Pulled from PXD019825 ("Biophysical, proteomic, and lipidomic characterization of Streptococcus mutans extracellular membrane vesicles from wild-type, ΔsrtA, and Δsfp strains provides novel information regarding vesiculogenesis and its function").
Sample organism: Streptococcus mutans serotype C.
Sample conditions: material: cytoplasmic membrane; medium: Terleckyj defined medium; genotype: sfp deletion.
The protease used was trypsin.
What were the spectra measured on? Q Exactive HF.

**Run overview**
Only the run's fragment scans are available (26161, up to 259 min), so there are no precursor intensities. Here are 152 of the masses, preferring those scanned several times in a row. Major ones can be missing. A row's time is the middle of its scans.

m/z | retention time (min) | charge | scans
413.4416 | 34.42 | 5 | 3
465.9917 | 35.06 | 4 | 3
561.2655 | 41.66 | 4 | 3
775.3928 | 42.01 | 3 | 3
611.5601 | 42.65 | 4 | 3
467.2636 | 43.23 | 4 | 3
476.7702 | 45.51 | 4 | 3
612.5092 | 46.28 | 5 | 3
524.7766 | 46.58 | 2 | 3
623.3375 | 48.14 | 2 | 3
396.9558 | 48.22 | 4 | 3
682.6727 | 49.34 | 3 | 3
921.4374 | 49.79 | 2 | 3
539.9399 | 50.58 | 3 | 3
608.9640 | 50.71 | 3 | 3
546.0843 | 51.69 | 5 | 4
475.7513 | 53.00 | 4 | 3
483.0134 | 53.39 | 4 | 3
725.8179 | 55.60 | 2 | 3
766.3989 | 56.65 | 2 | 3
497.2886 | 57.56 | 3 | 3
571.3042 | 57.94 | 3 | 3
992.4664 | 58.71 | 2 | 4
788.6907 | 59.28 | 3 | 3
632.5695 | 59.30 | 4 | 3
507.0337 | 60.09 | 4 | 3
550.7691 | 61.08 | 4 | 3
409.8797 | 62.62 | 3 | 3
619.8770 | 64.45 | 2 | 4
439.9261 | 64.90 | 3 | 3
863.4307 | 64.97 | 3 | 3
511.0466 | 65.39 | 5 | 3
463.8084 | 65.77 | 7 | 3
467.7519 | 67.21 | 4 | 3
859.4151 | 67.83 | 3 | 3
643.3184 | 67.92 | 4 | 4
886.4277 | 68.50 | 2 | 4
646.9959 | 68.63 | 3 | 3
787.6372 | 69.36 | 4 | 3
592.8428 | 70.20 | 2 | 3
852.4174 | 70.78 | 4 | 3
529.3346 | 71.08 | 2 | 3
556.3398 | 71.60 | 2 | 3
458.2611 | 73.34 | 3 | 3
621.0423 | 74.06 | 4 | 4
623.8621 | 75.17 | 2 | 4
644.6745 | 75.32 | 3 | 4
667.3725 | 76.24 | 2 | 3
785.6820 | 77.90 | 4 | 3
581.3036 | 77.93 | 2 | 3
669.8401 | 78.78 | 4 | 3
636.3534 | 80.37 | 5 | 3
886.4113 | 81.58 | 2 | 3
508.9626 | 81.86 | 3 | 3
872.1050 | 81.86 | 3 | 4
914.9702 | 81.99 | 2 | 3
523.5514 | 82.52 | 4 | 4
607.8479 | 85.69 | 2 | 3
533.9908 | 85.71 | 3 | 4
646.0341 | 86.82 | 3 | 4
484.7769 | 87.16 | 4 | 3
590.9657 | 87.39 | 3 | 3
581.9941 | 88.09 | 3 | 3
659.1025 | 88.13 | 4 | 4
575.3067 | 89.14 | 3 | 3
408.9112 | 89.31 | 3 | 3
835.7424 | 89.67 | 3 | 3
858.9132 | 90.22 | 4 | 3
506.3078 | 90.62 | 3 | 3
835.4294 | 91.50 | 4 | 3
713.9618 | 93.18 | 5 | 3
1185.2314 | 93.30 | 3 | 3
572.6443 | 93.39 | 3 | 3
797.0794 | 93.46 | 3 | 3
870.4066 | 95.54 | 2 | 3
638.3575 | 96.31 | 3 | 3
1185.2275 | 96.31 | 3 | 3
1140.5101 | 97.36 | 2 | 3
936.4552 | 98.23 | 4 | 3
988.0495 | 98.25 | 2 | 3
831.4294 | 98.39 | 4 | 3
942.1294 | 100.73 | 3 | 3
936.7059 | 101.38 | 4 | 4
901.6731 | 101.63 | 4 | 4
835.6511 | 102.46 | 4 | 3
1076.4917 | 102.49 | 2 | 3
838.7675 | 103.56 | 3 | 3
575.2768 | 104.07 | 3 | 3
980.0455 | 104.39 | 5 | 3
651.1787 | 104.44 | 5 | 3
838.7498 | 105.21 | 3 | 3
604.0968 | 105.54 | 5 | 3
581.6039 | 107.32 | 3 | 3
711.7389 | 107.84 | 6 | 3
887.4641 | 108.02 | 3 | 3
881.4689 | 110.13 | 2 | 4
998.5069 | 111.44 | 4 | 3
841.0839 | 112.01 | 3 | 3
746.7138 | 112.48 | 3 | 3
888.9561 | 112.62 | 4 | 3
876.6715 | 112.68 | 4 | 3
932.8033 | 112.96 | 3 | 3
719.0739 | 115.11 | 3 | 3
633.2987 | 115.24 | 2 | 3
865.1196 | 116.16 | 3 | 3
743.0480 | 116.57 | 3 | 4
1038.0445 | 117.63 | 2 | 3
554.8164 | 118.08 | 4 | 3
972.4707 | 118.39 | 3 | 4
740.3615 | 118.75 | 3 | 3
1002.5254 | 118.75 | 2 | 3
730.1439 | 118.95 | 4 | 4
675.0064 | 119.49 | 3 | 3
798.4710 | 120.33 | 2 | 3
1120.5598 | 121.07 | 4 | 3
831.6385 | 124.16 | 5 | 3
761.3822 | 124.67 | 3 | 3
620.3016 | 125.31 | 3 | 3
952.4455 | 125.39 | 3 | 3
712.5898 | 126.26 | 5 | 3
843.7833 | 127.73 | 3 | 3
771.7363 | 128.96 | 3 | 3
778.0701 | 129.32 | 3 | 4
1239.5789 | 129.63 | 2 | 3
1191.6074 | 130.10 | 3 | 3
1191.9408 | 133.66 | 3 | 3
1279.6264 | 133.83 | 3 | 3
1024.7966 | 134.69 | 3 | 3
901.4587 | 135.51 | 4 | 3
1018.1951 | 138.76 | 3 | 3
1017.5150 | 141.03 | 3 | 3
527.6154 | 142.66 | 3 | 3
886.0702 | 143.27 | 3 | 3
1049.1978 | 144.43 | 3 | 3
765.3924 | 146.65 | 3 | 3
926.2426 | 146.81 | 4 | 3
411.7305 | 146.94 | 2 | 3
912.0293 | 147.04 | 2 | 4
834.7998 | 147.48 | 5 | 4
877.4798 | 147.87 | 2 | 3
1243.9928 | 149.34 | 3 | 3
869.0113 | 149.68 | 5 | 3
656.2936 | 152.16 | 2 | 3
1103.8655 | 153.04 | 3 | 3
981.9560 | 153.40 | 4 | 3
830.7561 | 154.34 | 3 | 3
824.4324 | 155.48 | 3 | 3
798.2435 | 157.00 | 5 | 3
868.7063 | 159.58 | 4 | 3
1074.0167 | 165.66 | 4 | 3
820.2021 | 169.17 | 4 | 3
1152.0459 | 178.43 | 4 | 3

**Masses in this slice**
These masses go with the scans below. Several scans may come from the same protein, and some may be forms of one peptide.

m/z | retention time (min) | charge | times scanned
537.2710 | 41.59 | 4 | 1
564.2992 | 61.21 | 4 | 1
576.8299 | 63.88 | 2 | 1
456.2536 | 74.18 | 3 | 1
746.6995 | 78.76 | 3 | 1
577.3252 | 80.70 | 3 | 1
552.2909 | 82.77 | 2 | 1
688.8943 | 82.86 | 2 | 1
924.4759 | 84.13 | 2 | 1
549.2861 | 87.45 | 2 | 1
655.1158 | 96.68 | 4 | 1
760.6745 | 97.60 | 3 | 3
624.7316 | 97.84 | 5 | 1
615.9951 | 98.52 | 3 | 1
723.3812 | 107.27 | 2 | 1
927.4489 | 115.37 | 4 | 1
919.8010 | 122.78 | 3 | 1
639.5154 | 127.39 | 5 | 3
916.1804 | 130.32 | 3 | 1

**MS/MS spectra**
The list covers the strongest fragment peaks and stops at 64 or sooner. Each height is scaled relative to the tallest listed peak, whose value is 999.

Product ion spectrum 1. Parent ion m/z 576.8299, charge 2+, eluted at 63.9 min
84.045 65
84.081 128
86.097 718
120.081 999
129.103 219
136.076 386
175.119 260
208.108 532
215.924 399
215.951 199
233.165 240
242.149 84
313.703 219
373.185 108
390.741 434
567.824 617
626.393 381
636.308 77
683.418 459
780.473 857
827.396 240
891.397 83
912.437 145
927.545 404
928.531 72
Likeliest peptide: QPFPGPGLAIR
Match probability: 99%
Source protein: GMP synthase [glutamine-hydrolyzing] (guaA, Q8DU81)
Fragment matches:
175.12 → y1
626.39 → y6
313.70 → y6++
683.42 → y7
780.47 → y8
390.74 → y8++
927.55 → y9
373.19 → b3
208.11 → b2-H2O
567.82 → prec-H2O++
242.15 → GLA internal
84.05 → imm. Q-NH3
86.10 → imm. L/I
120.08 → imm. F

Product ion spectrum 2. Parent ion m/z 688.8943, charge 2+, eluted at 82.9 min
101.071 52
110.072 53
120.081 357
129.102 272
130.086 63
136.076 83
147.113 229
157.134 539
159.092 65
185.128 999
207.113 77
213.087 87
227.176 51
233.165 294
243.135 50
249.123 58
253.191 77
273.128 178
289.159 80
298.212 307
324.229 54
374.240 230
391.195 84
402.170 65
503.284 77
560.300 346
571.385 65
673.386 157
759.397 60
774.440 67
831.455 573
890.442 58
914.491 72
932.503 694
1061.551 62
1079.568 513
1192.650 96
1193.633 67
Likeliest peptide: ALLFTGTIGENLK
Match probability: 99%
Source protein: ABC transporter ATP-binding protein (IGS65_003645, A0AAX1K576)
Fragment matches:
147.11 → y1
374.24 → y3
503.28 → y4
560.30 → y5
673.39 → y6
774.44 → y7
831.46 → y8
932.50 → y9
1079.57 → y10
1192.65 → y11
185.13 → b2
298.21 → b3
129.10 → y1-H2O
130.09 → y1-NH3
914.49 → y9-H2O
1061.55 → y10-H2O
157.13 → a2
227.18 → LL internal
249.12 → FT internal
120.08 → imm. F

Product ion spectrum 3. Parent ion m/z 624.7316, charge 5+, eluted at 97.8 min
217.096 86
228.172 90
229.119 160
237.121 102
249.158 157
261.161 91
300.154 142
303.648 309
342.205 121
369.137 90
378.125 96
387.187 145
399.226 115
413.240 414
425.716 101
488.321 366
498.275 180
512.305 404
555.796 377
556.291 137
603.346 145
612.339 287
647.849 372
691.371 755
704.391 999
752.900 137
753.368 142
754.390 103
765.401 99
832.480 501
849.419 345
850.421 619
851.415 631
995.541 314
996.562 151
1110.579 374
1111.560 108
Likeliest peptide: AVVKKPDIYIFDDSFSALDYKTDSLLR
Match probability: 90%
Source protein: ABC transporter ATP-binding protein (IGS65_003645, A0AAX1K576)
Fragment matches:
488.32 → y4
603.35 → y5
704.39 → y6
832.48 → y7
995.54 → y8
498.28 → y8++
1110.58 → y9
555.80 → y9++
612.34 → y10++
647.85 → y11++
691.37 → y12++
752.90 → b13++
228.17 → VK internal
229.12 → DI internal
261.16 → IF internal
300.15 → ALD internal
387.19 → SALD internal

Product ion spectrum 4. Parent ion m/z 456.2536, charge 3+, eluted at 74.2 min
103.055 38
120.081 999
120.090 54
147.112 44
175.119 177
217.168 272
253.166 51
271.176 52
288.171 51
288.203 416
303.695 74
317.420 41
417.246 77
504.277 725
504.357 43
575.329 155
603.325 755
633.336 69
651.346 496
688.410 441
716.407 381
Likeliest peptide: IREFGIFSELR
Match probability: 99%
Source protein: GMP synthase [glutamine-hydrolyzing] (guaA, Q8DU81)
Fragment matches:
175.12 → y1
288.20 → y2
417.25 → y3
504.28 → y4
651.35 → y5
603.33 → b5
716.41 → b6
271.18 → y2-NH3
633.34 → y5-H2O
253.17 → b2-NH3
575.33 → a5
688.41 → a6
120.08 → imm. F

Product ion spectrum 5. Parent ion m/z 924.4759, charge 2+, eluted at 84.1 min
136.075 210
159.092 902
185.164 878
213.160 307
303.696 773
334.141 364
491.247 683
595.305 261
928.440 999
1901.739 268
Likeliest peptide: IVYDITSKPPATVEWE
Match probability: 90%
Source protein: GMP synthase [glutamine-hydrolyzing] (guaA, Q8DU81)
Fragment matches:
334.14 → y2
928.44 → y8
213.16 → b2
491.25 → b4
185.16 → a2
595.31 → PPATVE internal
136.08 → imm. Y
159.09 → imm. W

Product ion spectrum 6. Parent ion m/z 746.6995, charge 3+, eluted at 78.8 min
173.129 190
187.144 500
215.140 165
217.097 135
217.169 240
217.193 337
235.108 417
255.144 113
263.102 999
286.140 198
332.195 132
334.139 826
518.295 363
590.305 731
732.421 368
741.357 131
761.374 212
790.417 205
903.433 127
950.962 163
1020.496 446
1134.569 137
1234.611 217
Likeliest peptide: FDAVLTDNGATIVESKDWEK
Match probability: 90%
Source protein: Small ribosomal subunit protein bS6 (rpsF, Q8DSD7)
Fragment matches:
1020.50 → y8
263.10 → b2
334.14 → b3
235.11 → a2
187.14 → LT-CO internal
215.14 → LT internal
286.14 → DAV internal

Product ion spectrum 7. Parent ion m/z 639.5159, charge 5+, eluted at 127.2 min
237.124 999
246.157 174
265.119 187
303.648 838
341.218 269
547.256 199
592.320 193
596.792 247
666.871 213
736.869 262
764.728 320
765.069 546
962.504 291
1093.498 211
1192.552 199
Likeliest peptide: SIHGHPTFSEVMYEAFADVLGEAIHNPPK
Match probability: 60%
Close rivals: another sequence or form (40%)
Source protein: Dihydrolipoyl dehydrogenase (adhD, Q8DWD4), if the peptide is right
Fragment matches:
341.22 → y3
592.32 → y5
962.50 → y9
1093.50 → b10
547.26 → b10++
596.79 → b11++

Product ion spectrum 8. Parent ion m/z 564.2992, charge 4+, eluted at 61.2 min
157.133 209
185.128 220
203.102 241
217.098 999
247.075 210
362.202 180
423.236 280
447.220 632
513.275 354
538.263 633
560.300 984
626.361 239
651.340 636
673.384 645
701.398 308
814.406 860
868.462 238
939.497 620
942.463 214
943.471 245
Likeliest peptide: RQVELNQAKDEAAQIIDNAK
Match probability: 90%
Source protein: ATP synthase subunit b (atpF, P95785)
Fragment matches:
447.22 → y4
560.30 → y5
673.38 → y6
513.28 → b4
626.36 → b5
868.46 → b7
939.50 → b8

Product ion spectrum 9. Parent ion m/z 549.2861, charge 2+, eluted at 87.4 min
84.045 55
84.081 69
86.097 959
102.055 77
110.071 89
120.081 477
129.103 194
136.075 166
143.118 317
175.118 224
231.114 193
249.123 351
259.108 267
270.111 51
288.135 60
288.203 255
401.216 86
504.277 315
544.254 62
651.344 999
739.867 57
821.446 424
Compared with scan 4, this peptide measures about 269.18 Da lighter. The peaks in common include scan 4's y1, y2, y4 and y5.
Likeliest peptide: EFGIFSELR
Match probability: 99%
Source protein: GMP synthase [glutamine-hydrolyzing] (guaA, Q8DU81)
Fragment matches:
175.12 → y1
288.20 → y2
504.28 → y4
651.34 → y5
821.45 → y7
259.11 → b2-H2O
102.06 → a1
249.12 → a2
84.05 → imm. E-H2O
86.10 → imm. L/I
120.08 → imm. F

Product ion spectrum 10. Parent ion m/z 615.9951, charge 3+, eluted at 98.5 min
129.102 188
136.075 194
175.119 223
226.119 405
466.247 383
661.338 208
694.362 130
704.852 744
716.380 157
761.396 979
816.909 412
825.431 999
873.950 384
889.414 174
Likeliest peptide: VPQLSGLENLNLELER, carrying a sodium ion in place of a proton (+21.982 Da) at an undetermined site
Match probability: 40%
Close rivals: another sequence or form (60%)
Source protein: Dihydrolipoyl dehydrogenase (adhD, Q8DWD4), if the peptide is right
Fragment matches:
175.12 → y1
661.34 → y11++
704.85 → y12++
761.40 → y13++
825.43 → y14++
873.95 → y15++
816.91 → y14-NH3++
226.12 → PQ internal

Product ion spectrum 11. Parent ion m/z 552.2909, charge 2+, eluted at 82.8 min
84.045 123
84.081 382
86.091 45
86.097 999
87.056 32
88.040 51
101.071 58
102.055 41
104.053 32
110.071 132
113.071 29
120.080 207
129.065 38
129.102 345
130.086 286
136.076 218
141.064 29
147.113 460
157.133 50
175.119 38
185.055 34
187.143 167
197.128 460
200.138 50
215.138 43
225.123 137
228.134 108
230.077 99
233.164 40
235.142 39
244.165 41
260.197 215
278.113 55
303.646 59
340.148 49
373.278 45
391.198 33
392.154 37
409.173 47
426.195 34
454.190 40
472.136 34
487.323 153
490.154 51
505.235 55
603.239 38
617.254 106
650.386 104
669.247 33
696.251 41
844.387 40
Likeliest peptide: unassigned

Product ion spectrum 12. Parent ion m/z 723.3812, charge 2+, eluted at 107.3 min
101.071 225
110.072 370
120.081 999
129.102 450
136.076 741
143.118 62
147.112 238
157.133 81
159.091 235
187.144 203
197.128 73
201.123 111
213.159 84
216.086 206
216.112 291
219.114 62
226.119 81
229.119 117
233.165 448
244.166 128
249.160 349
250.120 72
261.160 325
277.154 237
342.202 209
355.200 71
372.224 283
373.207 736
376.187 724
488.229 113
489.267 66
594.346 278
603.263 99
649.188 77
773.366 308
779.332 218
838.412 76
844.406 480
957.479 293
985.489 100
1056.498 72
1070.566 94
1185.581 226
Likeliest peptide: FLDLLAGIDDPEK
Match probability: 99%
Source protein: GMP synthase [glutamine-hydrolyzing] (guaA, Q8DU81)
Fragment matches:
147.11 → y1
373.21 → y3
488.23 → y4
603.26 → y5
773.37 → y7
844.41 → y8
957.48 → y9
1070.57 → y10
1185.58 → y11
261.16 → b2
376.19 → b3
489.27 → b4
129.10 → y1-H2O
355.20 → y3-H2O
233.17 → a2
201.12 → LD-CO internal
229.12 → LD internal
342.20 → LDL internal
120.08 → imm. F

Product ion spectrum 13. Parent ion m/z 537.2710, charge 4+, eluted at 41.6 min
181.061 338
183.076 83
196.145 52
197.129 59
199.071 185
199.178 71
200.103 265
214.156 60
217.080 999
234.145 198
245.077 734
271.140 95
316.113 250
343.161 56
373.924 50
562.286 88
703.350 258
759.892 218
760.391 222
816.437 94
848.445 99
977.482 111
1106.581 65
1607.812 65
Likeliest peptide: DEAAQIIDNAKETGKAQESK
Match probability: 90%
Source protein: ATP synthase subunit b (atpF, P95785)
Fragment matches:
234.15 → y2
562.29 → y5
848.45 → y8
977.48 → y9
703.35 → y13++
759.89 → y14++
816.44 → y15++
245.08 → b2
316.11 → b3
217.08 → a2
200.10 → AQ internal
271.14 → AAQ internal
343.16 → IDN internal
760.39 → y14++ iso1

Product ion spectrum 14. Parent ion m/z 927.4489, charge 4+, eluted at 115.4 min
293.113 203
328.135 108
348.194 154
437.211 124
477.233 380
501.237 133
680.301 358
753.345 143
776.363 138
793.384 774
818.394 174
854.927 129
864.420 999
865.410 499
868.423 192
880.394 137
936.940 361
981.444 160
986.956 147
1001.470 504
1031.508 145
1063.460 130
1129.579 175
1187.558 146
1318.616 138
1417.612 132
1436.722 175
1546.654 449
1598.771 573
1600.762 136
Likeliest peptide: LAYEIQDFREGLYHVINVETEDAHALNEFDR
Match probability: 99%
Source protein: Small ribosomal subunit protein bS6 (rpsF, Q8DSD7)
Fragment matches:
437.21 → y3
680.30 → y5
793.38 → y6
864.42 → y7
1001.47 → y8
501.24 → y8++
1187.56 → y10
1417.61 → y12
1546.65 → y13
880.39 → y15++
936.94 → y16++
348.19 → b3
477.23 → b4
1598.77 → b13
868.42 → b14++
1031.51 → b17++
776.36 → y6-NH3
293.11 → YE internal

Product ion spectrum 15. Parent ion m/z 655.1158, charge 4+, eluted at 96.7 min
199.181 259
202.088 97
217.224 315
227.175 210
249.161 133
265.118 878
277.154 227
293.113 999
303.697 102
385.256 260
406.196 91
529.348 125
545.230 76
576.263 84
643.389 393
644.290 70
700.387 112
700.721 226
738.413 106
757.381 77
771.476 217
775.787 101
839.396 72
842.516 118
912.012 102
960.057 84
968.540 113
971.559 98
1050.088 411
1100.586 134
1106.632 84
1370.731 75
Likeliest peptide: YEILYIIRPNIEEEAKNALVAR
Match probability: 99%
Source protein: Small ribosomal subunit protein bS6 (rpsF, Q8DSD7)
Fragment matches:
529.35 → y5
643.39 → y6
771.48 → y7
842.52 → y8
971.56 → y9
1100.59 → y10
912.01 → y16++
968.54 → y17++
1050.09 → y18++
700.39 → y18+++
1106.63 → y19++
775.79 → y20+++
293.11 → b2
406.20 → b3
960.06 → y17-NH3++
265.12 → a2
199.18 → IL-CO internal
227.18 → IL internal
249.16 → LY-CO internal
277.15 → LY internal
700.72 → y18+++ iso1

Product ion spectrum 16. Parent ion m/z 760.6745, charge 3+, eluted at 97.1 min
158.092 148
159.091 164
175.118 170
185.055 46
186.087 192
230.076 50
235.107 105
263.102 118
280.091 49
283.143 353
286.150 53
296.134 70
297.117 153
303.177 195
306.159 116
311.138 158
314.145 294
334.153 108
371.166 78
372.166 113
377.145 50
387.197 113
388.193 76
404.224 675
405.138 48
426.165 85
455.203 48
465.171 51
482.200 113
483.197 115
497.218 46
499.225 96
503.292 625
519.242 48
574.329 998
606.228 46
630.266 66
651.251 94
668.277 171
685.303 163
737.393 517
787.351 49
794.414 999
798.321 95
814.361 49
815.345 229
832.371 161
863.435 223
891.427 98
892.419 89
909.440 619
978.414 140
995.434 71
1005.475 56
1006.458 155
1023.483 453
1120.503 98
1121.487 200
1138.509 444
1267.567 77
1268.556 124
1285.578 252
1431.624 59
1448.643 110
Likeliest peptide: unknown

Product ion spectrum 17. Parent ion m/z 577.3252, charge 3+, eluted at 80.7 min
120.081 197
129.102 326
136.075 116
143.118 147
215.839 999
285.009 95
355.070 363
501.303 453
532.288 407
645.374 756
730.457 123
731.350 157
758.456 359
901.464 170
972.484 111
Likeliest peptide: RFLDLLAGIDDPEKK
Match probability: 90%
Source protein: GMP synthase [glutamine-hydrolyzing] (guaA, Q8DU81)
Fragment matches:
501.30 → y4
731.35 → y6
901.46 → y8
532.29 → b4
645.37 → b5
758.46 → b6
129.10 → y1-H2O
730.46 → a6
120.08 → imm. F

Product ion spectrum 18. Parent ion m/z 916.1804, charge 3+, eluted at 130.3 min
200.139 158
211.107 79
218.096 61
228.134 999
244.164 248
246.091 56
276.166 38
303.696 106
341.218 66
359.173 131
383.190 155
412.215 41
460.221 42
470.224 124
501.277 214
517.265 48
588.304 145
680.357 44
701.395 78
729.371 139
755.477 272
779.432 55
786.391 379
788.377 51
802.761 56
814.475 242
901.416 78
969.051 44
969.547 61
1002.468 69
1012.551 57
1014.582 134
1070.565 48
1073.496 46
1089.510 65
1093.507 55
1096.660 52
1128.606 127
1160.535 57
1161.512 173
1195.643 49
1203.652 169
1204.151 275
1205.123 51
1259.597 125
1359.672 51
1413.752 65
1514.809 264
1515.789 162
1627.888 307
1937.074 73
Likeliest peptide: INIPGIDSPLVLTSDDILDLREIPK
Match probability: 90%
Source protein: Dihydrolipoyl dehydrogenase (adhD, Q8DWD4)
Fragment matches:
244.16 → y2
755.48 → y6
1096.66 → y9
1413.75 → y12
1514.81 → y13
1627.89 → y14
1937.07 → y17
969.05 → y17++
1012.55 → y18++
1203.65 → y22++
228.13 → b2
341.22 → b3
1195.64 → b22++
211.11 → b2-NH3
200.14 → a2
383.19 → PGID internal
470.22 → PGIDS internal
969.55 → y17++ iso1
1204.15 → y22++ iso1
Further peaks fit a co-eluting peptide: NMITGAAQMDGAILVVASTDGPMPQTR (3+, m/z 915.78): b2 246.09, y2 276.17, b3 359.17, b4 460.22, y4 501.28, y6 729.37, y7 786.39, y8 901.42, y9 1002.47, y11 1160.54, y12 1259.60

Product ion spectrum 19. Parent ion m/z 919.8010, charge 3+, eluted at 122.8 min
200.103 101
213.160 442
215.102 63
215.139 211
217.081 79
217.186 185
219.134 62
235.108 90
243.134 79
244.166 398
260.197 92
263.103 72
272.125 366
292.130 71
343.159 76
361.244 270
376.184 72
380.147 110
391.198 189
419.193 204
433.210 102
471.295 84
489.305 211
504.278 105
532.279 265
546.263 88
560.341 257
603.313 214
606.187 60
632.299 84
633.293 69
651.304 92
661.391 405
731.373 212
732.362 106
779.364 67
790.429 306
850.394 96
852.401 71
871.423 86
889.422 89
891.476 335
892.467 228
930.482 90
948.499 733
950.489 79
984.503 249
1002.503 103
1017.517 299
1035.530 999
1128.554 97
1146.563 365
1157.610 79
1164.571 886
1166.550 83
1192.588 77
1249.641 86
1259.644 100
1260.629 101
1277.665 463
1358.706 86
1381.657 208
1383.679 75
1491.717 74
Likeliest peptide: GVDFLAQGTLYTDVIESGTETAQTIK
Match probability: 99%
Source protein: GMP synthase [glutamine-hydrolyzing] (guaA, Q8DU81)
Fragment matches:
260.20 → y2
361.24 → y3
489.31 → y4
560.34 → y5
661.39 → y6
790.43 → y7
891.48 → y8
948.50 → y9
1035.53 → y10
1164.57 → y11
1277.67 → y12
272.13 → b3
419.19 → b4
532.28 → b5
603.31 → b6
731.37 → b7
1381.66 → b13
471.30 → y4-H2O
930.48 → y9-H2O
1017.52 → y10-H2O
1146.56 → y11-H2O
1259.64 → y12-H2O
1260.63 → y12-NH3
1358.71 → y13-H2O
871.42 → b9-H2O
984.50 → b10-H2O
391.20 → a4
504.28 → a5
200.10 → AQ internal
213.16 → VI internal
215.10 → VD internal
215.14 → TL internal
217.08 → TD internal
235.11 → DF-CO internal
243.13 → IE internal
263.10 → DF internal
376.18 → DFL internal
380.15 → YTD internal

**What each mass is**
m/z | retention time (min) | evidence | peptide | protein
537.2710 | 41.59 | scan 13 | DEAAQIIDNAKETGKAQESK | atpF
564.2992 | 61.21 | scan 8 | RQVELNQAKDEAAQIIDNAK | atpF
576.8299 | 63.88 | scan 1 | QPFPGPGLAIR | guaA
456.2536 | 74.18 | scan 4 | IREFGIFSELR | guaA
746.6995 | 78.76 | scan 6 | FDAVLTDNGATIVESKDWEK | rpsF
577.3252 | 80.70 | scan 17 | RFLDLLAGIDDPEKK | guaA
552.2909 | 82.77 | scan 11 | unknown | -
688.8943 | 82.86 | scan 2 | ALLFTGTIGENLK | ABC transporter ATP-binding protein (A0AAX1K576)
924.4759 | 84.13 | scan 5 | IVYDITSKPPATVEWE | guaA
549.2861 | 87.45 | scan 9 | EFGIFSELR | guaA
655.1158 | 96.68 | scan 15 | YEILYIIRPNIEEEAKNALVAR | rpsF
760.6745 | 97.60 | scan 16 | unknown | -
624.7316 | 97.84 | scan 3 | AVVKKPDIYIFDDSFSALDYKTDSLLR | ABC transporter ATP-binding protein (A0AAX1K576)
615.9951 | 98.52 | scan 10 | VPQLSGLENLNLELER + a sodium ion in place of a proton (+21.982 Da) (site open) (only a guess) | adhD, if the peptide is right
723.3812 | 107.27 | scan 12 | FLDLLAGIDDPEK | guaA
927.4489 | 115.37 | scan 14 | LAYEIQDFREGLYHVINVETEDAHALNEFDR | rpsF
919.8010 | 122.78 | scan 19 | GVDFLAQGTLYTDVIESGTETAQTIK | guaA
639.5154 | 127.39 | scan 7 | SIHGHPTFSEVMYEAFADVLGEAIHNPPK (uncertain) | adhD, if the peptide is right
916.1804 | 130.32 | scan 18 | INIPGIDSPLVLTSDDILDLREIPK | adhD

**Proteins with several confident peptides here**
- Scans 1, 4, 5, 9, 12, 17 and 19: 7 peptides of GMP synthase [glutamine-hydrolyzing] (guaA, Q8DU81). These scans cover residues 27-37, 288-302, 323-348, 393-403 and 502-517 of its 517 residues.
- Scans 2 and 3: 2 peptides of ABC transporter ATP-binding protein (IGS65_003645, A0AAX1K576). These scans cover residues 417-429 and 484-510 of its 578 residues.
- Scans 6, 14 and 15: 3 peptides of Small ribosomal subunit protein bS6 (rpsF, Q8DSD7). These scans cover residues 4-45 and 48-78 of its 96 residues.
- Scans 8 and 13: 2 peptides of ATP synthase subunit b (atpF, P95785). These scans cover residues 67-95 of its 165 residues.